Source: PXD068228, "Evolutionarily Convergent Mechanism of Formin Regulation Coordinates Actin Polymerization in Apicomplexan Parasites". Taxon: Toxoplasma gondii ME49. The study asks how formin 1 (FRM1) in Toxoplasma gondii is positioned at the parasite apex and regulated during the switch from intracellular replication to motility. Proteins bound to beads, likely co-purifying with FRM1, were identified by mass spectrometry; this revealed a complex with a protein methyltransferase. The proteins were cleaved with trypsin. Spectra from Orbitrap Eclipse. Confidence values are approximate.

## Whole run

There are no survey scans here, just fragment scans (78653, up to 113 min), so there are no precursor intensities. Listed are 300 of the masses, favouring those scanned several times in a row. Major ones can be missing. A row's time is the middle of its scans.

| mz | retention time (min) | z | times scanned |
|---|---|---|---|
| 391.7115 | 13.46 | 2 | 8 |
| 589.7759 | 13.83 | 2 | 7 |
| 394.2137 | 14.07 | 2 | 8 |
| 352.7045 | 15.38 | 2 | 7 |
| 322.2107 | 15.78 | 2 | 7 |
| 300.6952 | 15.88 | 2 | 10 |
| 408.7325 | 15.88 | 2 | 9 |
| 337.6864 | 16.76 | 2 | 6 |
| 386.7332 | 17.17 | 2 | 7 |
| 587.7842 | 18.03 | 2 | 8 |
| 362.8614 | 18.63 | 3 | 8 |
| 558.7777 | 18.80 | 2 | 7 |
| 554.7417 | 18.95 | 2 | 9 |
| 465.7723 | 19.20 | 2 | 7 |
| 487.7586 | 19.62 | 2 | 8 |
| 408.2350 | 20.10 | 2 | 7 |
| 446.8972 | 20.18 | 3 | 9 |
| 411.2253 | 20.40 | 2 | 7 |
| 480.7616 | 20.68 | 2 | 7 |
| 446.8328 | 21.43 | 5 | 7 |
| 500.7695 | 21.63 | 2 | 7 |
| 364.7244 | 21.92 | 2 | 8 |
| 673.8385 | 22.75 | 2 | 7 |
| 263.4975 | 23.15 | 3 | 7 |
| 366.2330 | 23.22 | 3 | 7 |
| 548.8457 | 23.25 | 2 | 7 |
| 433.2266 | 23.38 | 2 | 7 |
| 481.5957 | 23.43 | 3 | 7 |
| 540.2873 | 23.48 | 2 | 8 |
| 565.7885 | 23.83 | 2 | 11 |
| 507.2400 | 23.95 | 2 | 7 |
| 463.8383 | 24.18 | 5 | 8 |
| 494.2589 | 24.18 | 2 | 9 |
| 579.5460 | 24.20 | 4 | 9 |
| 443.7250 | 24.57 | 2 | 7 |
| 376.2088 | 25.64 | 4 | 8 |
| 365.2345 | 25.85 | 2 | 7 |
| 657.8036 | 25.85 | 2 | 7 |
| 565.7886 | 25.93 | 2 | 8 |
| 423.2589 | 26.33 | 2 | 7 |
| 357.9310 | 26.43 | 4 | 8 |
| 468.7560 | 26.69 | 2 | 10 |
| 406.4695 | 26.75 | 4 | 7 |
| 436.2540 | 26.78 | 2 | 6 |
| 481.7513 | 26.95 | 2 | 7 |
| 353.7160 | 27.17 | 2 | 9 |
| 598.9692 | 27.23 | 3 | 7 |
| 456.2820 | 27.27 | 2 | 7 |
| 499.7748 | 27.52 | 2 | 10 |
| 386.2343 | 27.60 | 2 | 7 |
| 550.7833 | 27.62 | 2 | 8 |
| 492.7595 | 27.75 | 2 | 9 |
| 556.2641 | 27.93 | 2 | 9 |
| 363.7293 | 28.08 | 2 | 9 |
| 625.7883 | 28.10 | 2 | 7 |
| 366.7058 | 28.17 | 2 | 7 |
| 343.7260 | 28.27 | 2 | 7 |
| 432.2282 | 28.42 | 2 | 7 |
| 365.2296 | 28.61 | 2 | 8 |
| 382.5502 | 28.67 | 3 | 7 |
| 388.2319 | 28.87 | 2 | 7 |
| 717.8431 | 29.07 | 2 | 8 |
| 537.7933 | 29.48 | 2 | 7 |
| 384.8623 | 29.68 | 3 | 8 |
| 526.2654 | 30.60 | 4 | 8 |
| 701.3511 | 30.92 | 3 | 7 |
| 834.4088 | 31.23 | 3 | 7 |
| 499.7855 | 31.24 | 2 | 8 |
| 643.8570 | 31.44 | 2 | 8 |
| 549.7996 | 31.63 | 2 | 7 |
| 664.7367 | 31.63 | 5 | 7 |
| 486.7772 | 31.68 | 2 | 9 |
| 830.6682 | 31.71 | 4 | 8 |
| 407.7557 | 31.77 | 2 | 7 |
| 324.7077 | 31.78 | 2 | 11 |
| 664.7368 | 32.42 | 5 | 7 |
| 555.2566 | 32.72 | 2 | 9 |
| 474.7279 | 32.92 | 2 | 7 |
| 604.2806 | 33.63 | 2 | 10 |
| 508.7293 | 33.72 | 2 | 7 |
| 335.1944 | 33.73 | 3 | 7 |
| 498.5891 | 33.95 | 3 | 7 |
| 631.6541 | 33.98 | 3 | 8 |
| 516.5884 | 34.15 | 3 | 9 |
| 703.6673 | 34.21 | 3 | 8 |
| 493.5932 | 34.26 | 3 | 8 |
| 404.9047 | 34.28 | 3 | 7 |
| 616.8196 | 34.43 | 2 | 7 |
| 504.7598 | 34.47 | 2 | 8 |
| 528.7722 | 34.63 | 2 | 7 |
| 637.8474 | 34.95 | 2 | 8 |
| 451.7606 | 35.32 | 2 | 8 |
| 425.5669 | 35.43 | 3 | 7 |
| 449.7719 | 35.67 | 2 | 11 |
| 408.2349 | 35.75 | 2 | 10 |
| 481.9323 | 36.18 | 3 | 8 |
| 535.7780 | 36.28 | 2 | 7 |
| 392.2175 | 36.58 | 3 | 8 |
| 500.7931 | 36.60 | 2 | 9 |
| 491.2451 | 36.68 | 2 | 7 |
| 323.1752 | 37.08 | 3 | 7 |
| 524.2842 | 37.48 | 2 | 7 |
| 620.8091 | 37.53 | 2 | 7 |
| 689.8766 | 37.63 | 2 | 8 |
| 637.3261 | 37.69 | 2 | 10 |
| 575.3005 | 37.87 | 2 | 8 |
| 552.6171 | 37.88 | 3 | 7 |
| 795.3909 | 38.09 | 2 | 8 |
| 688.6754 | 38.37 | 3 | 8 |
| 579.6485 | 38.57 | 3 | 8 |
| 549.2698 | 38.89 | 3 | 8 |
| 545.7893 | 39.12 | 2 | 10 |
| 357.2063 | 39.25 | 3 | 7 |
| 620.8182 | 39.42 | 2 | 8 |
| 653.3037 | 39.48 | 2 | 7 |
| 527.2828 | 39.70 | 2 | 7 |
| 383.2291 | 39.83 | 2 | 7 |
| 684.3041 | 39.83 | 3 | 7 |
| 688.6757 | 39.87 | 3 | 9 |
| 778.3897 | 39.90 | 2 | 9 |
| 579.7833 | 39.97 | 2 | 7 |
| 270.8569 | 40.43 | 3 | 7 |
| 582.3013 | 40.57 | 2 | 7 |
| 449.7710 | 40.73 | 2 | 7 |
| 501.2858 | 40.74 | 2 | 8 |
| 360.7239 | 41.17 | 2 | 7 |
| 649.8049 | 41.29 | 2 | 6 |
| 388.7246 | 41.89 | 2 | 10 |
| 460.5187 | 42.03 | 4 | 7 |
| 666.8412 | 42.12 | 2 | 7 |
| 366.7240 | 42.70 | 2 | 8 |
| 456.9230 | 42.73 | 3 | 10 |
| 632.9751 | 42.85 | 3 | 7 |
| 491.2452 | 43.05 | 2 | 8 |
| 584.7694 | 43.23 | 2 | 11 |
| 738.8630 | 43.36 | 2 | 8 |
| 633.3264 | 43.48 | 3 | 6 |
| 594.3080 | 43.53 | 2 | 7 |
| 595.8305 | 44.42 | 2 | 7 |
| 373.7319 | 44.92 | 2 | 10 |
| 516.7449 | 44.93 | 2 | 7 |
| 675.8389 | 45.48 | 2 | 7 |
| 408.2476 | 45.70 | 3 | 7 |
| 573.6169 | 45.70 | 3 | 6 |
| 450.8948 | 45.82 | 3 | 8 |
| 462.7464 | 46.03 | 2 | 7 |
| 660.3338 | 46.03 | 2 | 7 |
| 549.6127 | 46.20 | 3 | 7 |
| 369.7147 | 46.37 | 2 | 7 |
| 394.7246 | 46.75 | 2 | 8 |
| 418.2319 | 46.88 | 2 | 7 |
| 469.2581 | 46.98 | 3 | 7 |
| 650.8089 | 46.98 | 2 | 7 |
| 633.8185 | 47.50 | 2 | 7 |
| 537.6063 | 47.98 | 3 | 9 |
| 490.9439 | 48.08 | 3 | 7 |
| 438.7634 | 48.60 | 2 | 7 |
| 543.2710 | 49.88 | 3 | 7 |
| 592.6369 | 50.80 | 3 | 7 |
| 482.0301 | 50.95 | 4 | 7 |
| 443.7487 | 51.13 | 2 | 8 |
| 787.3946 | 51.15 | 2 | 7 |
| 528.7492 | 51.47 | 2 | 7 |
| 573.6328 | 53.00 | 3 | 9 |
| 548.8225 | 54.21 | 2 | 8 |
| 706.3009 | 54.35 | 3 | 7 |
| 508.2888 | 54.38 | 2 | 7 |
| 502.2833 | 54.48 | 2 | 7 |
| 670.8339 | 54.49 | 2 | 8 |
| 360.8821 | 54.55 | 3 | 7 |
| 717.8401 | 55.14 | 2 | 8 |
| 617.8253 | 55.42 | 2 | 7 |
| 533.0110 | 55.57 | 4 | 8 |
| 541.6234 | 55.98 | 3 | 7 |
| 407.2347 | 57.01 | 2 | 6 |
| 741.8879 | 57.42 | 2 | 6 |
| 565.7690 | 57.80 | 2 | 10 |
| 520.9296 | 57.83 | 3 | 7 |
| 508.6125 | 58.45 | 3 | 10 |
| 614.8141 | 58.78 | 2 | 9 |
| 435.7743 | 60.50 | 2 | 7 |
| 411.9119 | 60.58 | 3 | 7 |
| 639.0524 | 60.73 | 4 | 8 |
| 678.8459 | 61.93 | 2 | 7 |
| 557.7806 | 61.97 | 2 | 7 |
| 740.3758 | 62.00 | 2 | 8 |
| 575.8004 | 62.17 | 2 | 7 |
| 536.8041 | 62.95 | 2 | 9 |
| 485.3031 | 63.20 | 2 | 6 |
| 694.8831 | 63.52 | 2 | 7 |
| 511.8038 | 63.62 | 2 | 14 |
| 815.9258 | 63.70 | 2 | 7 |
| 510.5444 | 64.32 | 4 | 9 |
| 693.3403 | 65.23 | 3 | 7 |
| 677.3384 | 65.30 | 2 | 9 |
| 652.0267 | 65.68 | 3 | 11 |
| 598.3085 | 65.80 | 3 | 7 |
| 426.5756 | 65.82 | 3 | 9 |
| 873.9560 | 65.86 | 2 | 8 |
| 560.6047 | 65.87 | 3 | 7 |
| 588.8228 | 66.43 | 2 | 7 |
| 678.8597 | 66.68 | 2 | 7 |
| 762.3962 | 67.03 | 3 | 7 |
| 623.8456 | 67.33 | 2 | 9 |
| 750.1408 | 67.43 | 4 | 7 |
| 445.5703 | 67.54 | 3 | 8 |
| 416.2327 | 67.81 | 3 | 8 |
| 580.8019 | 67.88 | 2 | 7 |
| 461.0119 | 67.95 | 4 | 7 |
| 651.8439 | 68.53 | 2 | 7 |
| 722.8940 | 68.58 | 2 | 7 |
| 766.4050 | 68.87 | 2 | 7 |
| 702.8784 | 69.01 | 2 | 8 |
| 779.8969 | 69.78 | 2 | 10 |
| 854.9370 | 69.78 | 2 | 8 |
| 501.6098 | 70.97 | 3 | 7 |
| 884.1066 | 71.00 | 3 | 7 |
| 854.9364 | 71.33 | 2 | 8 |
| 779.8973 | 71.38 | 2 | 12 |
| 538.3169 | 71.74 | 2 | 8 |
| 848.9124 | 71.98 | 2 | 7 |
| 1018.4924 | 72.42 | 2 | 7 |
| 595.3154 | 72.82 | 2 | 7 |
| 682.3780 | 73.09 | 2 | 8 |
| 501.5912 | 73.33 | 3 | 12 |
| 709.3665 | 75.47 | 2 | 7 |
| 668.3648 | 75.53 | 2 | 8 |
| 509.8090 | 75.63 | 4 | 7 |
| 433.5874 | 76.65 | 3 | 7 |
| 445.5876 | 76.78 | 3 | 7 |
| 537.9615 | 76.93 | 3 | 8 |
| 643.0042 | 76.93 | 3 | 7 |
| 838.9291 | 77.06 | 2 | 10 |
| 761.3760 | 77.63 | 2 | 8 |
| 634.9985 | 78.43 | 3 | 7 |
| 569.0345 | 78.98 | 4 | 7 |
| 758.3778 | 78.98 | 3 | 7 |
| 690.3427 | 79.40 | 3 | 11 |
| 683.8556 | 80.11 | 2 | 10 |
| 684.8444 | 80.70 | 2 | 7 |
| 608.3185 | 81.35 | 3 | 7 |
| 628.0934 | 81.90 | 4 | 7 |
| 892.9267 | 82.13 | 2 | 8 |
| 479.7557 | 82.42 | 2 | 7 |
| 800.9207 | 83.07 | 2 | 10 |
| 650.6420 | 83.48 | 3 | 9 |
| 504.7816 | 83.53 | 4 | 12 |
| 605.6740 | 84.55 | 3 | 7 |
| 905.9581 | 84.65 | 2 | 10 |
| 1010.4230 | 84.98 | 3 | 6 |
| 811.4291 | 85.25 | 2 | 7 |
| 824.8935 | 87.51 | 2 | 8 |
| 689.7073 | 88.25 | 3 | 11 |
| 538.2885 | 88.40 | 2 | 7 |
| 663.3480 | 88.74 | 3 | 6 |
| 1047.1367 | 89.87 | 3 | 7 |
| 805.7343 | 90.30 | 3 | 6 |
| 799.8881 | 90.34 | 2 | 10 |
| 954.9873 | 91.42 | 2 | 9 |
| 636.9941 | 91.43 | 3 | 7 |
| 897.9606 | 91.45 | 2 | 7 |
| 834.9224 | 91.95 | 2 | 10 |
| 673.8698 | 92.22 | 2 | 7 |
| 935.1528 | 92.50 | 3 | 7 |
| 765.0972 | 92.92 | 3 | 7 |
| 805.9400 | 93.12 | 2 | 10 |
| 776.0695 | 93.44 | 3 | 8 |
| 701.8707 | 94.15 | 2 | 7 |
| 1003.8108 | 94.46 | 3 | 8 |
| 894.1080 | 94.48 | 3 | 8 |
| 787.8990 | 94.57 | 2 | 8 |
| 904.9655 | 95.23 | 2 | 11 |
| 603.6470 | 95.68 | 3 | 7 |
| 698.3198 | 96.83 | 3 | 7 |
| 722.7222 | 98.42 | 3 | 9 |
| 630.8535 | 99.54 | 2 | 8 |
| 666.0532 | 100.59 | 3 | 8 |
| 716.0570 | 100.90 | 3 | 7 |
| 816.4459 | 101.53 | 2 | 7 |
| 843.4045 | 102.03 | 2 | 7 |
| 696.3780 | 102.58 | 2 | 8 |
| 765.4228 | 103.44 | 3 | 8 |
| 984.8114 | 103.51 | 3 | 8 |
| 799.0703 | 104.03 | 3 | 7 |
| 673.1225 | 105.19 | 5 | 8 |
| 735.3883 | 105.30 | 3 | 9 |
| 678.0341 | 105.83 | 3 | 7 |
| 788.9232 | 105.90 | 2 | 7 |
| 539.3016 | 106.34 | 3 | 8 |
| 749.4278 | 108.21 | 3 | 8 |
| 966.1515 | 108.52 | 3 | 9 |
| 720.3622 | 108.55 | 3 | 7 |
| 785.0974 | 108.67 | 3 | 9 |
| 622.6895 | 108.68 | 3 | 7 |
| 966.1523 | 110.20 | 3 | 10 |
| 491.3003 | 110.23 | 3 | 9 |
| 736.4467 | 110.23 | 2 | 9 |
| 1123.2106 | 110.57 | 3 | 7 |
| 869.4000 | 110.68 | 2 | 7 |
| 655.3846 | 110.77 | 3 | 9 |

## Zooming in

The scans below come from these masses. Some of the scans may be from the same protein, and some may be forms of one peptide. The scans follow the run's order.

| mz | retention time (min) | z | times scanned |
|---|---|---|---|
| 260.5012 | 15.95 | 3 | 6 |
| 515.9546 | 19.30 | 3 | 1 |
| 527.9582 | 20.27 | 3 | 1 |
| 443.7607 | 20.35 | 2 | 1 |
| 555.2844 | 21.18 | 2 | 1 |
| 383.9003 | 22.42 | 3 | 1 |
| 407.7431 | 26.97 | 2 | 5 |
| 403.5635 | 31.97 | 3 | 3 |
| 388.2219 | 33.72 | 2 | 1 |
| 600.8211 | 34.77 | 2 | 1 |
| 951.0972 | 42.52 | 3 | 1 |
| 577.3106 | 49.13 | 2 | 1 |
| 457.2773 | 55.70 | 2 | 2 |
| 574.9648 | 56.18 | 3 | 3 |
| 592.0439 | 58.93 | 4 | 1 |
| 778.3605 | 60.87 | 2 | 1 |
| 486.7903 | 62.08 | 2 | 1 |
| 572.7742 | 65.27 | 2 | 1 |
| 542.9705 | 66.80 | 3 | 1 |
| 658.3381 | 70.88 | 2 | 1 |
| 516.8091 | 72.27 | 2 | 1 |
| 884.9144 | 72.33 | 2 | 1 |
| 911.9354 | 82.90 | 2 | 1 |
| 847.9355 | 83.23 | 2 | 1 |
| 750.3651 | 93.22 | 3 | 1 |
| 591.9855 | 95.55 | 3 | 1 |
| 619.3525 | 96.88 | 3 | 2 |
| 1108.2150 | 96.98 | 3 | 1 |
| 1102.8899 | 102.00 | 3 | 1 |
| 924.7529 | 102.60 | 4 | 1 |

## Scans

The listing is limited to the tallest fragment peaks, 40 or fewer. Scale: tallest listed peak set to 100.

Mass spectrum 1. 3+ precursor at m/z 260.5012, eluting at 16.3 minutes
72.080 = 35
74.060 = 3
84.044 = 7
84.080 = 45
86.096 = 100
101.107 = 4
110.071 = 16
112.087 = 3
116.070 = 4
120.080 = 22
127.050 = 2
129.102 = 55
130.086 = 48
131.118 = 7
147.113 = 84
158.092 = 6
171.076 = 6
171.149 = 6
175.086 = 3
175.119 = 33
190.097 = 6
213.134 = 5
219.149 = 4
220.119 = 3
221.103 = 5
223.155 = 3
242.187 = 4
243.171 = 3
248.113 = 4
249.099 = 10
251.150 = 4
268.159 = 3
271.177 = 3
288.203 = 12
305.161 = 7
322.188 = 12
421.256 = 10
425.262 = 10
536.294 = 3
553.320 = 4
Interpreted peaks:
86.096,imm. L/I
72.080,imm. V
175.119,y1
110.071,imm. H
322.188,b3
288.203,y2
421.256,b4
158.092,y1-NH3
251.150,b2
223.155,a2
271.177,y2-NH3
112.087,imm. R-NH3
Possible peptides:
#1 IHAVALR (0.70)
#2 anything else (0.30)
Source protein: Uncharacterized protein (TGRH88_026760, A0A7J6KAH8), if the peptide is right

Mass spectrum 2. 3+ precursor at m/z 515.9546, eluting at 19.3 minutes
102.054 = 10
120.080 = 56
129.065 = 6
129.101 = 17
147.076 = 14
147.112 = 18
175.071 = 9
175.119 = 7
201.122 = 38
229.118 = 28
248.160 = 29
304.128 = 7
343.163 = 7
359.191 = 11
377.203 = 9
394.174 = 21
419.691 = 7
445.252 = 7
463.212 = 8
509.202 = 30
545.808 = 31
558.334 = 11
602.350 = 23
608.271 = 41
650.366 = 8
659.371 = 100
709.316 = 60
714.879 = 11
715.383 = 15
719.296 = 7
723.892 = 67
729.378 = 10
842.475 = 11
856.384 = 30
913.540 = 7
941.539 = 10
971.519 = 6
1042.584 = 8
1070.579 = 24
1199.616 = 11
Interpreted peaks:
659.371,y13++
723.892,y14++
201.122,a2
545.808,y11++
248.160,y2
229.118,b2
1070.579,b11
602.350,y12++
147.112,y1
129.101,y1-H2O
715.383,y14-NH3++
359.191,y3-H2O
102.054,imm. E
377.203,y3
650.366,y13-H2O++
1042.584,a11
343.163,b3
129.065,int GA
Possible peptides:
#1 VENLSK[+42.0470]ASGAAVETK (0.80)
#2 anything else (0.20)
Source protein: Uncharacterized protein (TGRH88_026760, A0A7J6KAH8), if the peptide is right

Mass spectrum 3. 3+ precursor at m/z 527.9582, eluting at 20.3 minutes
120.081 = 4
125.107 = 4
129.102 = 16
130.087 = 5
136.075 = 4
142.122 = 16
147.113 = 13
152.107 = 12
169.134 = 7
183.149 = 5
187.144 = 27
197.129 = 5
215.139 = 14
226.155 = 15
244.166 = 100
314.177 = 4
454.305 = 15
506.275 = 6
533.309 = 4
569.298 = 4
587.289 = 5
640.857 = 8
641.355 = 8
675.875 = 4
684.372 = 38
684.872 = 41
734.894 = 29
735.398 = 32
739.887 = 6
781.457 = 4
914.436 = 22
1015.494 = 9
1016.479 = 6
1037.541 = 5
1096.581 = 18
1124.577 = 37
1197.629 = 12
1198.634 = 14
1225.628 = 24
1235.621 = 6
Interpreted peaks:
244.166,y2
684.872,y12++ isotope
684.372,y12++
735.398,y13++ isotope
734.894,y13++
187.144,a2
1225.628,b11
129.102,y1-H2O
226.155,y2-H2O
454.305,y4
1198.634,a11 isotope
215.139,b2
147.113,y1
1197.629,a11
641.355,y11++ isotope
640.857,y11++
197.129,b2-H2O
130.087,y1-NH3
533.309,y9++
781.457,y7
Possible peptides:
#1 LTSSQQRPTEPLPK (0.99)
Source protein: Uncharacterized protein (TGRH88_026760, A0A7J6KAH8)

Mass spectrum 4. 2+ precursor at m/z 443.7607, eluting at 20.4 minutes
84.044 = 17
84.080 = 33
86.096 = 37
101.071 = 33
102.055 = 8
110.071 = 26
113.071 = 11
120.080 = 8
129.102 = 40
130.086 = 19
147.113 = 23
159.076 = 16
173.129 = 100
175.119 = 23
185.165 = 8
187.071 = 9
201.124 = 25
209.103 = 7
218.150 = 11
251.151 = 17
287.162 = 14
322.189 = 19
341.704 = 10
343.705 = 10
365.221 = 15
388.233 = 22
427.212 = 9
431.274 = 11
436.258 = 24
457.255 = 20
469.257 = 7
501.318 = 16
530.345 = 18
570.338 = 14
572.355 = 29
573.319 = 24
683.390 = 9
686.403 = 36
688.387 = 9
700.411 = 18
Interpreted peaks:
173.129,a2
129.102,y1-H2O
86.096,imm. L/I
686.403,y6
84.080,imm. K-NH3
110.071,imm. H
201.124,b2
573.319,y5
436.258,y4
147.113,y1
130.086,y1-NH3
322.189,int LHA
251.151,int LH
365.221,y3
287.162,y5++
218.150,y2
343.705,y6++
427.212,int HAFA
120.080,imm. F
209.103,int HA
469.257,int LHAF
Possible peptides:
#1 TVLHAFAK (0.99)
Source protein: Uncharacterized protein (TGRH88_026760, A0A7J6KAH8)
Likely co-fragmented peptide: DAQALGGVR, 2+, precursor 443.74. Ions: y1 175.119, b2 187.071, y4 388.233, y5 501.318, y6 572.355, y7 700.411

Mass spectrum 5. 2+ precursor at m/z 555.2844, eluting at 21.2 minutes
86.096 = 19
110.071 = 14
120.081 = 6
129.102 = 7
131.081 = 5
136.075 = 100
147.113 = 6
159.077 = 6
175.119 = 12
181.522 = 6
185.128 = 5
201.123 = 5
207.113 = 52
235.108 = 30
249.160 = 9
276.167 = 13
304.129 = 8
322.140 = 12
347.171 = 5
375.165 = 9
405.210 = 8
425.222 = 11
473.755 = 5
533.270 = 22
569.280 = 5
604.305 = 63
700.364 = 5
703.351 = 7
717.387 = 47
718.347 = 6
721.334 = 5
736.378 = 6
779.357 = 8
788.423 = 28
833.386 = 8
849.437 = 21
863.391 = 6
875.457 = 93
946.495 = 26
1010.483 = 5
Interpreted peaks:
136.075,imm. Y
875.457,y8
604.305,y5
207.113,a2
717.387,y6
235.108,b2
788.423,y7
946.495,y9
533.270,y4
86.096,imm. L/I
276.167,y2
322.140,b3
175.119,y1
375.165,b4-H2O
304.129,b3-H2O
405.210,y3
159.077,int AS
473.755,y9++
131.081,int AS-CO
700.364,y6-NH3
185.128,int AL
Possible peptides:
#1 YASALAQETR (0.99)
Source protein: Uncharacterized protein (TGRH88_026760, A0A7J6KAH8)

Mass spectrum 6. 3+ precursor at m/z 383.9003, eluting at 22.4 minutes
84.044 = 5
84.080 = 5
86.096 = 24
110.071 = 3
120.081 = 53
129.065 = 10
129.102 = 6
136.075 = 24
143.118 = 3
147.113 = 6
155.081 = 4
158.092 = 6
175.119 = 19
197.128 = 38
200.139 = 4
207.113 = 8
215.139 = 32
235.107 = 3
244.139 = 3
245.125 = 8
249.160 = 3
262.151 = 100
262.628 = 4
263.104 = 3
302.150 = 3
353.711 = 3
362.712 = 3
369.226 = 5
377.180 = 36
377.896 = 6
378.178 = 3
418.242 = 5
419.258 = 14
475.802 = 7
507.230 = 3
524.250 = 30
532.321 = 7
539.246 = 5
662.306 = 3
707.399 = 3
Interpreted peaks:
86.096,imm. L/I
175.119,y1
419.258,y7++
475.802,y8++
158.092,y1-NH3
377.896,precursor-H2O+++
369.226,y3
84.044,imm. Q-NH3
362.712,y6++
707.399,y6-NH3
Possible peptides:
#1 QAILQARPPR (0.99)
Source protein: Uncharacterized protein (TGRH88_026760, A0A7J6KAH8)

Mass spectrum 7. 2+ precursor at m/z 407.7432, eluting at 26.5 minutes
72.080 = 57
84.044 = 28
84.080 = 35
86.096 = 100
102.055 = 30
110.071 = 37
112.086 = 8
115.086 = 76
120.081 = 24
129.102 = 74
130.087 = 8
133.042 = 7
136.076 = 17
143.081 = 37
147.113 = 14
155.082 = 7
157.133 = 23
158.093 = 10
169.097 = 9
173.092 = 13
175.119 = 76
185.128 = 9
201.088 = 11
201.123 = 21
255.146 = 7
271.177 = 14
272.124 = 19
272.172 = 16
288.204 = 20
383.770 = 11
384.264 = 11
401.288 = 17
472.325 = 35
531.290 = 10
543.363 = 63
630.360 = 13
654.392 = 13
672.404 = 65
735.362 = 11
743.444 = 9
Interpreted peaks:
86.096,imm. L/I
175.119,y1
115.086,a2
672.404,y6
543.363,y5
143.081,b2
472.325,y4
102.055,imm. E
84.044,imm. E-H2O
157.133,int AL-CO
288.204,y2
272.124,b3
401.288,y3
271.177,y2-NH3
173.092,int AE-CO
654.392,y6-H2O
384.264,y3-NH3
201.088,int AE
158.093,y1-NH3
185.128,int AL
743.444,y7
112.086,imm. R-NH3
Possible peptides:
#1 AAEAALLR (0.99)
Source protein: Uncharacterized protein (TGRH88_026760, A0A7J6KAH8)

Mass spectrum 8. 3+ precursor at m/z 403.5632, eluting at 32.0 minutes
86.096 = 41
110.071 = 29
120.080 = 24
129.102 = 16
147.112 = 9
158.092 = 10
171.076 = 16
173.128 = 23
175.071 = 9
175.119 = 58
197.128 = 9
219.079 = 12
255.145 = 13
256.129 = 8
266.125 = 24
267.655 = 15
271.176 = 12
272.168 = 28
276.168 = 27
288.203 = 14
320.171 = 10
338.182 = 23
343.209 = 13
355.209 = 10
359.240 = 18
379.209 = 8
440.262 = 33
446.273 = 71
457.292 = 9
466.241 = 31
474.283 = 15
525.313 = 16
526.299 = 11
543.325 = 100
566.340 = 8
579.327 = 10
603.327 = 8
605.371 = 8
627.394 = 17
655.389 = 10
Interpreted peaks:
543.325,y5
446.273,y4
175.119,y1
86.096,imm. L/I
466.241,b4
110.071,imm. H
272.168,y5++
266.125,int HQ
338.182,b3
173.128,a2
359.240,y3
525.313,y5-H2O
288.203,y2
271.176,y2-NH3
526.299,y5-NH3
158.092,y1-NH3
320.171,b3-H2O
579.327,b5
379.209,int LHQ
256.129,int PSA
Possible peptides:
#1 SLHQLSPSALR (0.99)
Source protein: Uncharacterized protein (TGRH88_026760, A0A7J6KAH8)

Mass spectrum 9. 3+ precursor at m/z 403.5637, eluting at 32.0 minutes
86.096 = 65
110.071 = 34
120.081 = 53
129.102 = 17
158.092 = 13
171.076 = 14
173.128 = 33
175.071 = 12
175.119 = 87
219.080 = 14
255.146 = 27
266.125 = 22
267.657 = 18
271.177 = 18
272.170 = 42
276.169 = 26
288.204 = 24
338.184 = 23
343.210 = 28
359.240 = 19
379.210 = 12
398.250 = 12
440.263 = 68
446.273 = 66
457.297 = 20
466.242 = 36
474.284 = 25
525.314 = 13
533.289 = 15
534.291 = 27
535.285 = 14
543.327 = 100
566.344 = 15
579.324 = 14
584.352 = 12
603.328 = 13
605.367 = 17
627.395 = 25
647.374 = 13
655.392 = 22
Same precursor as scan 8 and at about the same time. Recurring here: that scan's b4, b5, y1, y2, y3, y4, y5 and y5++.
Interpreted peaks:
543.327,y5
175.119,y1
446.273,y4
86.096,imm. L/I
272.170,y5++
466.242,b4
110.071,imm. H
173.128,a2
288.204,y2
338.184,b3
266.125,int HQ
359.240,y3
271.177,y2-NH3
579.324,b5
525.314,y5-H2O
158.092,y1-NH3
379.210,int LHQ
Possible peptides:
#1 SLHQLSPSALR (0.99)
Source protein: Uncharacterized protein (TGRH88_026760, A0A7J6KAH8)

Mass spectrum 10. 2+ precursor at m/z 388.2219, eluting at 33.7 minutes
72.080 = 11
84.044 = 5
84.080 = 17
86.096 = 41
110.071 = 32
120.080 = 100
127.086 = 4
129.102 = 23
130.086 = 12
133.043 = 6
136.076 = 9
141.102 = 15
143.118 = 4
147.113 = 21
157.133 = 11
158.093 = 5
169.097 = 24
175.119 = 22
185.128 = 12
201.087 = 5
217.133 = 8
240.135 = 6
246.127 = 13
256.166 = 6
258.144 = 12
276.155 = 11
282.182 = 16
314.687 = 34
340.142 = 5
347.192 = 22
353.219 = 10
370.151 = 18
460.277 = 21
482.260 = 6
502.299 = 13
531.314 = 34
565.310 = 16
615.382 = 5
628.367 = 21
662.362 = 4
Interpreted peaks:
120.080,imm. F
86.096,imm. L/I
531.314,y5
314.687,y6++
169.097,int PA
129.102,y1-H2O
347.192,y3
628.367,y6
147.113,y1
460.277,y4
84.080,imm. K-NH3
282.182,int PAL
141.102,int PA-CO
185.128,int AL
130.086,y1-NH3
258.144,y2-H2O
157.133,int AL-CO
276.155,y2
353.219,int PALA
217.133,a2
482.260,int PALAE
256.166,int ALA
84.044,imm. E-H2O
201.087,int AE
Possible peptides:
#1 FPALAEK (0.90)

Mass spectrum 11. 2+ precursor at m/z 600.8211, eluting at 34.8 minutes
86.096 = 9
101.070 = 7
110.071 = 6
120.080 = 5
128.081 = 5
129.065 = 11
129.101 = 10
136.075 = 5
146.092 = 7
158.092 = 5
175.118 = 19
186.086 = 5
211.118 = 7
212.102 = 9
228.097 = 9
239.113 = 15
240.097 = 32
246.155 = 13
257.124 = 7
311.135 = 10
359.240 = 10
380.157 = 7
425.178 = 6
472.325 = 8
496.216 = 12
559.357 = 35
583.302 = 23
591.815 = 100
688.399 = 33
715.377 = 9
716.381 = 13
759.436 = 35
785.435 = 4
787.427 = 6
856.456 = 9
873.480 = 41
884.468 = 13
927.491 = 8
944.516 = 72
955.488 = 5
Interpreted peaks:
591.815,precursor-H2O++
944.516,y9
873.480,y8
559.357,y5
759.436,y7
688.399,y6
240.097,b2-NH3
175.118,y1
239.113,b2-H2O
246.155,y2
496.216,b5-NH3
359.240,y3
311.135,b3-NH3
856.456,y8-NH3
86.096,imm. L/I
472.325,y4
927.491,y9-NH3
257.124,b2
101.070,a1
425.178,b4-NH3
186.086,int AN
158.092,y1-NH3
955.488,b9
Possible peptides:
#1 QQANAESLIAR (0.99)
Source protein: Uncharacterized protein (TGRH88_026760, A0A7J6KAH8)

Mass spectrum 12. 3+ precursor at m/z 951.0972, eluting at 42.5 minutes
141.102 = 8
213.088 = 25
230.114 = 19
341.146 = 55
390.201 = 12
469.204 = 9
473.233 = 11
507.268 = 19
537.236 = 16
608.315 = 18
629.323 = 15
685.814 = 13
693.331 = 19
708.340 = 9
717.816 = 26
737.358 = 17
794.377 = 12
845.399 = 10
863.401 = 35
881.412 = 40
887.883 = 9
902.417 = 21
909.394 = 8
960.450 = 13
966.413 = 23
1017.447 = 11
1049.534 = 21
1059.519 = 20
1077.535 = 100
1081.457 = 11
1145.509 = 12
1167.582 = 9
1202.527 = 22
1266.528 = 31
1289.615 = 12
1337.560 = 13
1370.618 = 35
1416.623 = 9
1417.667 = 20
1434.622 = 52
Interpreted peaks:
1077.535,b11
341.146,int PDQ
1434.622,y16
881.412,b9
863.401,b9-H2O
1370.618,y16-CH4SO
1266.528,y14
717.816,y16++
213.088,int PD
966.413,y10
1202.527,y14-CH4SO
1049.534,a11
902.417,y10-CH4SO
1059.519,b11-H2O
1417.667,b14
507.268,b5
693.331,y7
608.315,b6
737.358,b7
537.236,y5
629.323,y7-CH4SO
1337.560,y15
685.814,y16-CH4SO++
960.450,b10-H2O
1145.509,y13-CH4SO
390.201,y4
794.377,b8
1289.615,b13
1081.457,y11
473.233,y5-CH4SO
1017.447,y11-CH4SO
845.399,y9-CH4SO
1416.623,y16-H2O
469.204,int PAGGAD
887.883,y19++
909.394,y9
Possible peptides:
#1 NALAHTEGSPVPDQPAGGADGSEGVM[+15.9949]GADK (0.99)
Source protein: Uncharacterized protein (TGRH88_026760, A0A7J6KAH8)

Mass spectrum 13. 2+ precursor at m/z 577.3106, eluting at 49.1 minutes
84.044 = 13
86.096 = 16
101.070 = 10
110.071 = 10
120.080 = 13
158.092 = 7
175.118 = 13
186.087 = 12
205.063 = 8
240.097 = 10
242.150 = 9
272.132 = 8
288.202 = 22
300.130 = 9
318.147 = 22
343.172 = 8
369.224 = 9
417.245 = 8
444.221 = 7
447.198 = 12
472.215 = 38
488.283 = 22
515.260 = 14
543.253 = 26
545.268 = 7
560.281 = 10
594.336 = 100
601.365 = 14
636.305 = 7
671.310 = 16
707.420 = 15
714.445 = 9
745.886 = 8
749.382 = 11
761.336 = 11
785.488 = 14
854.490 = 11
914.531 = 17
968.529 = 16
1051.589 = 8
Interpreted peaks:
594.336,y6
543.253,b5-NH3
968.529,y9
86.096,imm. L/I
707.420,y7
120.080,imm. F
175.118,y1
447.198,b4
186.087,b2
854.490,y8
560.281,b5
300.130,b3
369.224,y3
272.132,a3
158.092,a2
Possible peptides:
#1 NANFLPGAPPR (0.99)
Source protein: Uncharacterized protein (TGRH88_026760, A0A7J6KAH8)

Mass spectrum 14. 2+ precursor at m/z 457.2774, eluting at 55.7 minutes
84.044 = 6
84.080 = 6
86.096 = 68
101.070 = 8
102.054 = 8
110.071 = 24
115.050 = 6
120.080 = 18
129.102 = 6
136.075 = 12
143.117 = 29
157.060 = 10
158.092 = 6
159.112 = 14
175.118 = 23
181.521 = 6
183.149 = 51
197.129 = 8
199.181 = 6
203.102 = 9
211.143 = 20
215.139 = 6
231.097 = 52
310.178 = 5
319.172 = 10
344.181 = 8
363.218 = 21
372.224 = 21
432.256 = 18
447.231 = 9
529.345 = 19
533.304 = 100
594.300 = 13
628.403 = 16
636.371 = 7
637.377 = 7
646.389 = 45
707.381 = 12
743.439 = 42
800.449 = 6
Interpreted peaks:
533.304,y5
86.096,imm. L/I
183.149,int LP-CO
646.389,y6
743.439,y7
143.117,a2
175.118,y1
363.218,y7-H2O++
372.224,y7++
211.143,int LP
432.256,y4
319.172,y3
197.129,int LT-H2O
158.092,y1-NH3
215.139,int LT
Possible peptides:
#1 GLPLTLSGR (0.99)
Source protein: Uncharacterized protein (TGRH88_026760, A0A7J6KAH8)

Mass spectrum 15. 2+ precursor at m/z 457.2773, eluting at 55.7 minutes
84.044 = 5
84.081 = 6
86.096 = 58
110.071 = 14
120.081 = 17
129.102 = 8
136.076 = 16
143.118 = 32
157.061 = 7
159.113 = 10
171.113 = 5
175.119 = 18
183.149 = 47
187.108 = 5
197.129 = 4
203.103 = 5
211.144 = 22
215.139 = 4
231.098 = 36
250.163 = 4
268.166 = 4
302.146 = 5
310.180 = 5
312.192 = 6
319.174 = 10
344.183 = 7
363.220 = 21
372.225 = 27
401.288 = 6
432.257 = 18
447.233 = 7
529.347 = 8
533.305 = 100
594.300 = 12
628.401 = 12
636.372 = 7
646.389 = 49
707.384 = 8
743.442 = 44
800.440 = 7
The same precursor as scan 14 and at about the same time. The peaks in common include that scan's y1, y3, y4, y5, y6, y7 and y7++.
Interpreted peaks:
533.305,y5
86.096,imm. L/I
646.389,y6
183.149,int LP-CO
743.442,y7
143.118,a2
372.225,y7++
211.144,int LP
363.220,y7-H2O++
432.257,y4
175.119,y1
319.174,y3
312.192,int PLT
302.146,y3-NH3
171.113,b2
197.129,int LT-H2O
215.139,int LT
268.166,b3
Possible peptides:
#1 GLPLTLSGR (0.99)
Source protein: Uncharacterized protein (TGRH88_026760, A0A7J6KAH8)

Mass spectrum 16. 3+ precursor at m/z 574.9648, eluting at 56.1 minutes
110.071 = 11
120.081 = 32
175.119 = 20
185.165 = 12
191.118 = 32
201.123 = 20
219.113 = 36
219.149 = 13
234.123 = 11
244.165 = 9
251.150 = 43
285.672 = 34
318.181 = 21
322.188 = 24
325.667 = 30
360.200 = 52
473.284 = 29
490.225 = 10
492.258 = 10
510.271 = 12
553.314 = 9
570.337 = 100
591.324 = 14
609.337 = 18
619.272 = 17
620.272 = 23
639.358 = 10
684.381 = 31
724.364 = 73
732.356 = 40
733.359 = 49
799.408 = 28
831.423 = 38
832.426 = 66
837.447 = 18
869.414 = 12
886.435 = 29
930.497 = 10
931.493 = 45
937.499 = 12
Interpreted peaks:
570.337,y5
724.364,b7
360.200,y3
251.150,b2
285.672,y5++
684.381,y6
473.284,y4
886.435,y8
799.408,y7
322.188,b3
201.123,int LS
175.119,y1
837.447,b8
609.337,b6
591.324,b6-H2O
869.414,y8-NH3
510.271,b5
110.071,imm. H
492.258,b5-H2O
553.314,y5-NH3
Possible peptides:
#1 LHATSVDLSDNPLGQR (0.99)
Source protein: Uncharacterized protein (TGRH88_026760, A0A7J6KAH8)
Likely co-fragmented peptide: AFVVLEEGER, 2+, precursor 574.80. Ions: b2 219.113, b3 318.181, y4 490.225, y5 619.272, y6 732.356, y7 831.423, y8 930.497

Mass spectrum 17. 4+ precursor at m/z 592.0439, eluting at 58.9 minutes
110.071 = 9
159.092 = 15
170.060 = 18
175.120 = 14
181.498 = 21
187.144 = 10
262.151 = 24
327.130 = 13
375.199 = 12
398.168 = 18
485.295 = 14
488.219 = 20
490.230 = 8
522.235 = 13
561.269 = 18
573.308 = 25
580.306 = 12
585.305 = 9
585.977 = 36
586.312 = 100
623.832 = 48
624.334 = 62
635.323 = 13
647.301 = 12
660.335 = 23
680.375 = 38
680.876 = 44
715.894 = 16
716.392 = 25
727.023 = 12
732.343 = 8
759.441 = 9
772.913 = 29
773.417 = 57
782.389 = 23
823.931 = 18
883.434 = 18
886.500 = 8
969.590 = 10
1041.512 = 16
Interpreted peaks:
773.417,y7
660.335,y6
561.269,y5
1041.512,b10
159.092,imm. W
175.120,y1
375.199,y3
727.023,y21+++
110.071,imm. H
490.230,y4
886.500,y8
Possible peptides:
#1 WGARPTEVGSEGHDLLVADEAR (0.90)
Source protein: Uncharacterized protein (TGRH88_026760, A0A7J6KAH8)
Likely co-fragmented peptide: AAGTTFLSEMR, 2+, precursor 592.29. Ions: y4 522.235, y5 635.323, y6 782.389, y7 883.434

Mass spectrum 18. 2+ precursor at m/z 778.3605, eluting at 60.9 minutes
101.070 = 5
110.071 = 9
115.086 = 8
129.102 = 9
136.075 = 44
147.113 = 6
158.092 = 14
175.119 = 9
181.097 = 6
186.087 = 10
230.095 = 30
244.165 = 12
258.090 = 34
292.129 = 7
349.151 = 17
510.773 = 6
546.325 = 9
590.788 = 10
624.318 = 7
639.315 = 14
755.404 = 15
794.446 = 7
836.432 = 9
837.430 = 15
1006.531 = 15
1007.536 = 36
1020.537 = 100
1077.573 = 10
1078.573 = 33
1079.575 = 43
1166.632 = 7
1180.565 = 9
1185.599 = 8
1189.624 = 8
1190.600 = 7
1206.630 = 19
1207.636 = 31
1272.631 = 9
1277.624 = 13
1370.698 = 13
Interpreted peaks:
1020.537,y9
136.075,imm. Y
639.315,y11++
1277.624,y11
590.788,y10++
1180.565,y10
129.102,y1-H2O
546.325,y5
794.446,y7
147.113,y1
510.773,y9++
101.070,imm. Q
Possible peptides:
#1 YDPC[+57.0215]PETFSALQK (0.99)
Source protein: Uncharacterized protein (TGRH88_026760, A0A7J6KAH8)
Likely co-fragmented peptide: NAYQAGLNVYEGVR, 2+, precursor 777.39. Ions: y1 175.119, b2 186.087, b3 349.151, y7 836.432, y9 1006.531, y10 1077.573

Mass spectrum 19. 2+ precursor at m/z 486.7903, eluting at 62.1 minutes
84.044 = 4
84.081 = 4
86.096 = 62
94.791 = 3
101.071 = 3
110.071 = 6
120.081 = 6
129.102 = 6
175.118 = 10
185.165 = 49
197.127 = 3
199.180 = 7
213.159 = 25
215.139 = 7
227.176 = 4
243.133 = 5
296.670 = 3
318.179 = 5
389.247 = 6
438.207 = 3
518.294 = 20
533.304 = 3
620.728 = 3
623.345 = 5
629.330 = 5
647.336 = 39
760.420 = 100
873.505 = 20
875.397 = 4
Interpreted peaks:
760.420,y6
86.096,imm. L/I
185.165,a2
647.336,y5
213.159,b2
518.294,y4
873.505,y7
175.118,y1
199.180,int LL-CO
215.139,int LT
389.247,y3
629.330,y5-H2O
243.133,int LE
227.176,int LL
84.044,imm. E-H2O
197.127,int LT-H2O
Possible peptides:
#1 VLLEELTR (0.99)
Source protein: Uncharacterized protein (TGRH88_026760, A0A7J6KAH8)

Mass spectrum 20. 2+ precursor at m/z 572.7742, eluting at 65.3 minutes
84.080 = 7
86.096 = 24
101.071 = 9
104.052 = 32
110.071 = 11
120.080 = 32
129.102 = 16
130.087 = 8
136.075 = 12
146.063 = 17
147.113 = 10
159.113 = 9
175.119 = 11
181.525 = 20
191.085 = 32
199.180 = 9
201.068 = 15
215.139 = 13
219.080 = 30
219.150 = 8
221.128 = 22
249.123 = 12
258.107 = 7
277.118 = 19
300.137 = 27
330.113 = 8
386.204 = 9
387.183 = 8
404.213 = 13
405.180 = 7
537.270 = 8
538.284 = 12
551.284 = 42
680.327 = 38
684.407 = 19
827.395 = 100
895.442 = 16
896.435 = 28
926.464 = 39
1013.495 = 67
Interpreted peaks:
827.395,y6
1013.495,y8
551.284,y4
926.464,y7
680.327,y5
104.052,imm. M
120.080,imm. F
191.085,a2
219.080,b2
300.137,b3-H2O
277.118,int FE
129.102,y1-H2O
201.068,b2-H2O
404.213,y3
249.123,int FE-CO
147.113,y1
386.204,y3-H2O
101.071,imm. Q
130.087,y1-NH3
258.107,int QE
405.180,int EFQ
84.080,imm. K-NH3
Possible peptides:
#1 MSVFEFQEK (0.90)
Source protein: Uncharacterized protein (TGRH88_026760, A0A7J6KAH8)

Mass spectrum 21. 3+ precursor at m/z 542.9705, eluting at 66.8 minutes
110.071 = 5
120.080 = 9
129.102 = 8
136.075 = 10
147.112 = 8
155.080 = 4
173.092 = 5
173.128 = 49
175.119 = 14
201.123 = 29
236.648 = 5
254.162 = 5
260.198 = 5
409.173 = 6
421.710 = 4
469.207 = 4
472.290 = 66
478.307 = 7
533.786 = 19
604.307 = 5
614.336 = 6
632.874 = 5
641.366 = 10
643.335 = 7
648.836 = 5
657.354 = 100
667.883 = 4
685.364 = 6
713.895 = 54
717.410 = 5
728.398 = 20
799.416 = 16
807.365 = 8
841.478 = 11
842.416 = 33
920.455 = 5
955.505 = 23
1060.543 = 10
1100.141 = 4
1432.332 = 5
Interpreted peaks:
657.354,y11++
472.290,y4
713.895,y12++
173.128,a2
201.123,b2
175.119,y1
1060.543,y9
120.080,imm. F
648.836,y11-NH3++
236.648,y4++
254.162,int PR
Possible peptides:
#1 SLLPRPTQFDPVTR (0.90)
Source protein: Uncharacterized protein (TGRH88_026760, A0A7J6KAH8)

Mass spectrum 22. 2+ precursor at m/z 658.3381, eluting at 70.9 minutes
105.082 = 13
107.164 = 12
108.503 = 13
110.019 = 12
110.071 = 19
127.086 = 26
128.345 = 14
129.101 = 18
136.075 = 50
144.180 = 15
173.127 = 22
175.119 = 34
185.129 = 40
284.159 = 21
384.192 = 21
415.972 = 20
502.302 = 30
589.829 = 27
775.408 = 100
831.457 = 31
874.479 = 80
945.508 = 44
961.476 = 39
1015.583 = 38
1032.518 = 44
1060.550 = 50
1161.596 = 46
Interpreted peaks:
775.408,y6
874.479,y7
1060.550,y9
1161.596,y10
945.508,y8
175.119,y1
127.086,a2
Possible peptides:
#1 GPTDAVTLEWAR (0.99)
Source protein: Uncharacterized protein (TGRH88_026760, A0A7J6KAH8)

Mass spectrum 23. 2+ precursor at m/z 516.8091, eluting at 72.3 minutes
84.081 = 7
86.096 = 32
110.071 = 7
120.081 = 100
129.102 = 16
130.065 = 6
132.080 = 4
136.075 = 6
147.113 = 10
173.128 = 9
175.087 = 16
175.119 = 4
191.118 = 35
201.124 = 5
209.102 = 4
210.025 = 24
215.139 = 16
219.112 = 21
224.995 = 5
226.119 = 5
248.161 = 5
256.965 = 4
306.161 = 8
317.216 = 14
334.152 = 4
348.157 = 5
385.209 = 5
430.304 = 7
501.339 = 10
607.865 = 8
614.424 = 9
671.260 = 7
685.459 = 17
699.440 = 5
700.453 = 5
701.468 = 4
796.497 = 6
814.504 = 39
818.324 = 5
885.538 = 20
Interpreted peaks:
120.081,imm. F
814.504,y8
191.118,a2
86.096,imm. L/I
219.112,b2
885.538,y9
685.459,y7
129.102,y1-H2O
317.216,y3
147.113,y1
501.339,y5
614.424,y6
430.304,y4
84.081,imm. K-NH3
796.497,y8-H2O
348.157,b3
385.209,int AEAL
Possible peptides:
#1 FAEALAIGLK (0.99)
Source protein: Uncharacterized protein (TGRH88_026760, A0A7J6KAH8)

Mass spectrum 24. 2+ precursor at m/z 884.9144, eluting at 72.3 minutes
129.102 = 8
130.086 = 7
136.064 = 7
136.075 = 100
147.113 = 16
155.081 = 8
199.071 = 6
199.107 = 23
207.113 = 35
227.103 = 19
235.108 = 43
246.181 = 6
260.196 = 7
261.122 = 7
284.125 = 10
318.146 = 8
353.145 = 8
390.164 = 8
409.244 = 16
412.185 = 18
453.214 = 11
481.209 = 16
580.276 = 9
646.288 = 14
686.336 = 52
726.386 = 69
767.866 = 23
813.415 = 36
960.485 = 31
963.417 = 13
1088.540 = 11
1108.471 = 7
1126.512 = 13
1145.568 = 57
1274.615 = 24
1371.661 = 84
Interpreted peaks:
136.075,imm. Y
1371.661,y12
726.386,y6
1145.568,y10
686.336,y12++
235.108,b2
813.415,y7
207.113,a2
960.485,y8
1274.615,y11
767.866,y13++
199.107,int PE-CO
227.103,int PE
412.185,int PEGQ
409.244,y3
481.209,int PGYY
147.113,y1
646.288,int PEGQFS
1088.540,y9
284.125,int PEG
580.276,int PGYYV
318.146,int PGY
129.102,y1-H2O
155.081,int PG
390.164,int YPE
261.122,int YP
130.086,y1-NH3
246.181,y2
Possible peptides:
#1 YAYPEGQFSPGYYVK (0.99)
Source protein: Uncharacterized protein (TGRH88_026760, A0A7J6KAH8)

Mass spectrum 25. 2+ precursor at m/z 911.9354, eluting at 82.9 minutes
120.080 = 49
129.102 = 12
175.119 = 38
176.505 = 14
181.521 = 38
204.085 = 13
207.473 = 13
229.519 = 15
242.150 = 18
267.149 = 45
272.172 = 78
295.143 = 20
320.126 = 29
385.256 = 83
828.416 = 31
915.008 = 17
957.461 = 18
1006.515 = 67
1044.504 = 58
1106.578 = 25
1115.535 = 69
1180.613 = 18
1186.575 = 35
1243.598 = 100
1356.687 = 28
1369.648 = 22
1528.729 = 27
Interpreted peaks:
1243.598,y13
385.256,y3
1115.535,y11
1044.504,y10
120.080,imm. F
267.149,a2
175.119,y1
1186.575,y12
828.416,y8
320.126,int FGD
1356.687,y14
1528.729,y16
295.143,b2
957.461,y9
242.150,int LGA
Possible peptides:
#1 FFGDLGAASEGAEADPLR (0.99)
Source protein: Uncharacterized protein (TGRH88_026760, A0A7J6KAH8)

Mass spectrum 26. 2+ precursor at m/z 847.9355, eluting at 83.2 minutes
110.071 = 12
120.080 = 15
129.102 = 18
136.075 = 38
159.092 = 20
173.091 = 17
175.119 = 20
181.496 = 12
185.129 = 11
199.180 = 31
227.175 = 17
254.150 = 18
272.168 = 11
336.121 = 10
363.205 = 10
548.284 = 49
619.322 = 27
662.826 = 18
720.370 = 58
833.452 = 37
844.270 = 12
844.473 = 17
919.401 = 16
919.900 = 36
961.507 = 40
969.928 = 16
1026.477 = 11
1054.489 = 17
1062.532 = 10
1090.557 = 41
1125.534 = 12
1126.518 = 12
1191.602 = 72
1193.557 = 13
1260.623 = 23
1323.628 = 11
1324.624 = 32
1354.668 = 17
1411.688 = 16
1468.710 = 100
Interpreted peaks:
1468.710,y13
1191.602,y10
720.370,y6
548.284,y4
1090.557,y9
961.507,y8
136.075,imm. Y
833.452,y7
199.180,a2
619.322,y5
175.119,y1
173.091,int TA
1354.668,y11
227.175,b2
1411.688,y12
120.080,imm. F
Possible peptides:
#1 ILGGYTEQLTAPFER (0.90)
Source protein: Uncharacterized protein (TGRH88_026760, A0A7J6KAH8)

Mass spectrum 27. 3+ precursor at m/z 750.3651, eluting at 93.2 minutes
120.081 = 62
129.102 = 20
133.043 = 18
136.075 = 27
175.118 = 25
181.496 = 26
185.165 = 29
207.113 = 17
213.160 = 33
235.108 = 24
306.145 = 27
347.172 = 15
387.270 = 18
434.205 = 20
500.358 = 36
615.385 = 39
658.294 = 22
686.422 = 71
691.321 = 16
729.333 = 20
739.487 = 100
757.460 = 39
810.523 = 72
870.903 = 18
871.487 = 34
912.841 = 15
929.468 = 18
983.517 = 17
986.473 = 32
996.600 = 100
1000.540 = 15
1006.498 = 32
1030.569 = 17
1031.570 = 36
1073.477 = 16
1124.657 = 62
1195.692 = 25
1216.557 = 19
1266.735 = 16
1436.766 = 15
Interpreted peaks:
686.422,y6
120.081,imm. F
615.385,y5
757.460,y7
500.358,y4
871.487,y8
213.160,b2
185.165,a2
175.118,y1
133.043,imm. C(cam)
387.270,y3
983.517,y9-NH3
1000.540,y9
Possible peptides:
#1 LVLDQNGFSDC[+57.0215]ENAADLVLR (0.90)
Source protein: Uncharacterized protein (TGRH88_026760, A0A7J6KAH8)

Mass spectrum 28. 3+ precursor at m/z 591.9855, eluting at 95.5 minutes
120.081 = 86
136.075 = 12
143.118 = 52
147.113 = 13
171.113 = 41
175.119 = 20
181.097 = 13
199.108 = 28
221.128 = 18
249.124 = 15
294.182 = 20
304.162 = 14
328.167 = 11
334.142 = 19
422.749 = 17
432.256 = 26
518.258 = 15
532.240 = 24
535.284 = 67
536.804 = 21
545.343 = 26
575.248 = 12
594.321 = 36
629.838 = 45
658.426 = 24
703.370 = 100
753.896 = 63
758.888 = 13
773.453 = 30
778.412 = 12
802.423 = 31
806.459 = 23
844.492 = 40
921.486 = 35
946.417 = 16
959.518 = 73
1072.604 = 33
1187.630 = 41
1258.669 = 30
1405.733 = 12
Interpreted peaks:
703.370,y12++
120.081,imm. F
959.518,y8
535.284,y14+++
753.896,y13++
143.118,a2
629.838,y11++
171.113,b2
1187.630,y10
844.492,y7
594.321,y10++
1072.604,y9
802.423,y14++
1258.669,y11
773.453,y6
199.108,int PT
545.343,y4
432.256,y3
532.240,int PTFAD
658.426,y5
536.804,y9++
175.119,y1
334.142,int FAD
221.128,int TF-CO
422.749,y7++
249.124,int TF
304.162,y2
181.097,int PT-H2O
1405.733,y12
Possible peptides:
#1 GLPTFADLDADLLKER (0.99)
Source protein: Uncharacterized protein (TGRH88_026760, A0A7J6KAH8)

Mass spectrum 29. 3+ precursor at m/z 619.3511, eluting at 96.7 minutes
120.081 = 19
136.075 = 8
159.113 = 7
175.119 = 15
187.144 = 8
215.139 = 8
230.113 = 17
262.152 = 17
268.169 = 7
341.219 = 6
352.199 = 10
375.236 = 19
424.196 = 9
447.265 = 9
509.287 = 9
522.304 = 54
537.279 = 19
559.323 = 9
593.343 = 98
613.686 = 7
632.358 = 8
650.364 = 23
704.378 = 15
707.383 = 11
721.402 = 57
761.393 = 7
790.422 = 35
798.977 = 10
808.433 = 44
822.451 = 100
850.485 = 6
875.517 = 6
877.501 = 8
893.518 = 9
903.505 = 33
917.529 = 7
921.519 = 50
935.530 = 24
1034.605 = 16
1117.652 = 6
Interpreted peaks:
822.451,y7
593.343,y5
721.402,y6
522.304,y4
921.519,b10
808.433,b9
790.422,b9-H2O
903.505,b10-H2O
935.530,y8
650.364,b7
537.279,b6
375.236,y3
120.081,imm. F
262.152,y2
230.113,b3
1034.605,b11
175.119,y1
704.378,y6-NH3
707.383,b8
352.199,y6-H2O++
893.518,a10
509.287,a6
559.323,b12-H2O++
424.196,b5
215.139,int TL
632.358,b13++
187.144,int TL-CO
917.529,y8-H2O
Possible peptides:
#1 ATGGHLLGTLLTQAFLSR (0.99)
Source protein: Uncharacterized protein (TGRH88_026760, A0A7J6KAH8)

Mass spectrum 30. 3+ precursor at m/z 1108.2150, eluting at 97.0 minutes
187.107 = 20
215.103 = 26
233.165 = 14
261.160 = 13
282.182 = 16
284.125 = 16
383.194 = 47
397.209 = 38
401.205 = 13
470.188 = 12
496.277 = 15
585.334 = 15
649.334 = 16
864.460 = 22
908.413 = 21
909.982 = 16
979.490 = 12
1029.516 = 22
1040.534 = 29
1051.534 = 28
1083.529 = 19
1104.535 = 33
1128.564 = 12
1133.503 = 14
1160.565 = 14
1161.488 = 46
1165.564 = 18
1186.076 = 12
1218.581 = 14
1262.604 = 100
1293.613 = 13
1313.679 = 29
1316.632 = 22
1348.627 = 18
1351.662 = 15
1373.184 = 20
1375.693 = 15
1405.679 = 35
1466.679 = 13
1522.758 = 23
Interpreted peaks:
383.194,b4-H2O
1104.535,y10
1040.534,y10-CH4SO
215.103,b2
1029.516,y19++
1316.632,y24-CH4SO++
908.413,y8
187.107,a2
1348.627,y24++
649.334,y5
496.277,b5-H2O
585.334,y5-CH4SO
1160.565,y21++
401.205,b4
1128.564,y21-CH4SO++
Possible peptides:
#1 VDVSILNFDFDQRPSPSLSTPVSGDM[+15.9949]NQLK (0.90)
Source protein: Uncharacterized protein (TGRH88_026760, A0A7J6KAH8)

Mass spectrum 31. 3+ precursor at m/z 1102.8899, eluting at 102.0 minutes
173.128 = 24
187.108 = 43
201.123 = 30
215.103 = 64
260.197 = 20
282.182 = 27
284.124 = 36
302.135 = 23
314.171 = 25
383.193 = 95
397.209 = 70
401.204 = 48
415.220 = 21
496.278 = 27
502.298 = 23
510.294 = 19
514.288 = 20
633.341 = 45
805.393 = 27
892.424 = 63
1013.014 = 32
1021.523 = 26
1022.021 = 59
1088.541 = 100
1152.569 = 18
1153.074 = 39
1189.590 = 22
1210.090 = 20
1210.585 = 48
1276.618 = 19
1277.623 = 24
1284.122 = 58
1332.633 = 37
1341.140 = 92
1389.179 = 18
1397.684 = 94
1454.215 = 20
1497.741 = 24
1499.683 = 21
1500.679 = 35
Relative to scan 30, the neutral mass is about 15.98 Da lighter. Shared peaks include scan 30's b2 and b4. Moved by the same mass, divided by the ion's charge: that scan's y8 to 892.424, y10 to 1088.541, y19++ to 1021.523, y21++ to 1152.569.
Interpreted peaks:
1088.541,y10
383.193,b4-H2O
215.103,b2
892.424,y8
1022.021,y19++ isotope
1210.585,y22++ isotope
401.204,b4
633.341,y5
187.108,a2
1153.074,y21++ isotope
284.124,int DVS-H2O
1013.014,y19-NH3++
201.123,int SI
496.278,b5-H2O
805.393,y7
1021.523,y19++
314.171,b3
1277.623,y12 isotope
173.128,int SI-CO
502.298,y4
302.135,int DVS
1189.590,y11
415.220,int DVSI
1210.090,y22++
514.288,b5
260.197,y2
1276.618,y12
1152.569,y21++
Possible peptides:
#1 VDVSILNFDFDQRPSPSLSTPVSGDMNQLK (0.90)
Source protein: Uncharacterized protein (TGRH88_026760, A0A7J6KAH8)

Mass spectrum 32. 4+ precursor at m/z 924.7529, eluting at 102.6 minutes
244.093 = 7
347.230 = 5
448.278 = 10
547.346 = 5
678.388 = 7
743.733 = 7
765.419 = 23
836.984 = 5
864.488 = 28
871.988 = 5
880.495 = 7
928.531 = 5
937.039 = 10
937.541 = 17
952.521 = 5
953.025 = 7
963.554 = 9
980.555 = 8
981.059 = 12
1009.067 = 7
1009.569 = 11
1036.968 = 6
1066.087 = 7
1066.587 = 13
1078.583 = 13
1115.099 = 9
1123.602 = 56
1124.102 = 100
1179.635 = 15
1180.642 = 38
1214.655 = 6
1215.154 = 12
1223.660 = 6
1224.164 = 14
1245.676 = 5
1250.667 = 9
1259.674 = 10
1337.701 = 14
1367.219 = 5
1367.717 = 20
Interpreted peaks:
1124.102,b22++ isotope
1123.602,b22++
864.488,y8
765.419,y7
937.541,b18++ isotope
1179.635,y11
1337.701,y13
1224.164,b24++ isotope
1078.583,y10
1066.587,b21++ isotope
981.059,b19++ isotope
1215.154,b24-NH3++
1009.569,b20++ isotope
937.039,b18++
448.278,y4
963.554,y9
1250.667,y12
980.555,b19++
1009.067,b20++
880.495,b17++
678.388,y6
244.093,b2
1066.087,b21++
1223.660,b24++
1214.655,b24-H2O++
547.346,y5
836.984,b16++
1367.219,b27++
347.230,y3
928.531,b18-NH3++
871.988,b17-NH3++
Possible peptides:
#1 ENVAAIGRPVERPIAVSLSGNDLSATDVVSMVTSIK (0.90)
Source protein: Uncharacterized protein (TGRH88_026760, A0A7J6KAH8)

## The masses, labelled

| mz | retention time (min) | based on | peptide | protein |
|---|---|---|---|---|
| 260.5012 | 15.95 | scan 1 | IHAVALR (uncertain) | Uncharacterized protein (A0A7J6KAH8), if the peptide is right |
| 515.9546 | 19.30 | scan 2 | VENLSK[+42.0470]ASGAAVETK (uncertain) | Uncharacterized protein (A0A7J6KAH8), if the peptide is right |
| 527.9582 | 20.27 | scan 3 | LTSSQQRPTEPLPK | Uncharacterized protein (A0A7J6KAH8) |
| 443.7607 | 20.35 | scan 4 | TVLHAFAK | Uncharacterized protein (A0A7J6KAH8) |
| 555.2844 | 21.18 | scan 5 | YASALAQETR | Uncharacterized protein (A0A7J6KAH8) |
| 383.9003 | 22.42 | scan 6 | QAILQARPPR | Uncharacterized protein (A0A7J6KAH8) |
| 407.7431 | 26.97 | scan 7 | AAEAALLR | Uncharacterized protein (A0A7J6KAH8) |
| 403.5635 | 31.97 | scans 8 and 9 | SLHQLSPSALR | Uncharacterized protein (A0A7J6KAH8) |
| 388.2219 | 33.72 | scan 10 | FPALAEK | - |
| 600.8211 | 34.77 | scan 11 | QQANAESLIAR | Uncharacterized protein (A0A7J6KAH8) |
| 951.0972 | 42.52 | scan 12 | NALAHTEGSPVPDQPAGGADGSEGVM[+15.9949]GADK | Uncharacterized protein (A0A7J6KAH8) |
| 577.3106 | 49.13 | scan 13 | NANFLPGAPPR | Uncharacterized protein (A0A7J6KAH8) |
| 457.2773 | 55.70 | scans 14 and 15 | GLPLTLSGR | Uncharacterized protein (A0A7J6KAH8) |
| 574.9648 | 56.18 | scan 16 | LHATSVDLSDNPLGQR | Uncharacterized protein (A0A7J6KAH8) |
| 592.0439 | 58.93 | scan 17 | WGARPTEVGSEGHDLLVADEAR | Uncharacterized protein (A0A7J6KAH8) |
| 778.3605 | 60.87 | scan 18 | YDPC[+57.0215]PETFSALQK | Uncharacterized protein (A0A7J6KAH8) |
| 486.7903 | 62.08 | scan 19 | VLLEELTR | Uncharacterized protein (A0A7J6KAH8) |
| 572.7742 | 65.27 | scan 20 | MSVFEFQEK | Uncharacterized protein (A0A7J6KAH8) |
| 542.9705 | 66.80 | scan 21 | SLLPRPTQFDPVTR | Uncharacterized protein (A0A7J6KAH8) |
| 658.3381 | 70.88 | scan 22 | GPTDAVTLEWAR | Uncharacterized protein (A0A7J6KAH8) |
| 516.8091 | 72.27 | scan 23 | FAEALAIGLK | Uncharacterized protein (A0A7J6KAH8) |
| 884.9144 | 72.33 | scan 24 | YAYPEGQFSPGYYVK | Uncharacterized protein (A0A7J6KAH8) |
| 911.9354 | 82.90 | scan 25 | FFGDLGAASEGAEADPLR | Uncharacterized protein (A0A7J6KAH8) |
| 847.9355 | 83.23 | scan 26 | ILGGYTEQLTAPFER | Uncharacterized protein (A0A7J6KAH8) |
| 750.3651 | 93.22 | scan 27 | LVLDQNGFSDC[+57.0215]ENAADLVLR | Uncharacterized protein (A0A7J6KAH8) |
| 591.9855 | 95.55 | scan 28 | GLPTFADLDADLLKER | Uncharacterized protein (A0A7J6KAH8) |
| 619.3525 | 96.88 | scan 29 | ATGGHLLGTLLTQAFLSR | Uncharacterized protein (A0A7J6KAH8) |
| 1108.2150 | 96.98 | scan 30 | VDVSILNFDFDQRPSPSLSTPVSGDM[+15.9949]NQLK | Uncharacterized protein (A0A7J6KAH8) |
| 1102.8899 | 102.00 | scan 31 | VDVSILNFDFDQRPSPSLSTPVSGDMNQLK | Uncharacterized protein (A0A7J6KAH8) |
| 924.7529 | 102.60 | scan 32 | ENVAAIGRPVERPIAVSLSGNDLSATDVVSMVTSIK | Uncharacterized protein (A0A7J6KAH8) |

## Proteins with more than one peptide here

- Scans 3, 4, 5, 6, 7, 8, 9, 11, 12, 13, 14, 15, 16, 17, 18, 19, 20, 21, 22, 23, 24, 25, 26, 27, 28, 29, 30, 31 and 32: 26 peptides of Uncharacterized protein (TGRH88_026760, A0A7J6KAH8). These scans cover residues 159-173, 224-231, 244-251, 389-406, 425-435, 878-891, 1063-1077, 1086-1104, 1167-1182, 1309-1321, 1388-1395, 1450-1460, 1516-1525, 1621-1654, 1672-1707, 1740-1778, 1855-1868, 1936-1947, 1965-1975, 2068-2087, 2108-2117 and 2204-2255 of its 2333 residues. Scans 1 and 2 may belong here too.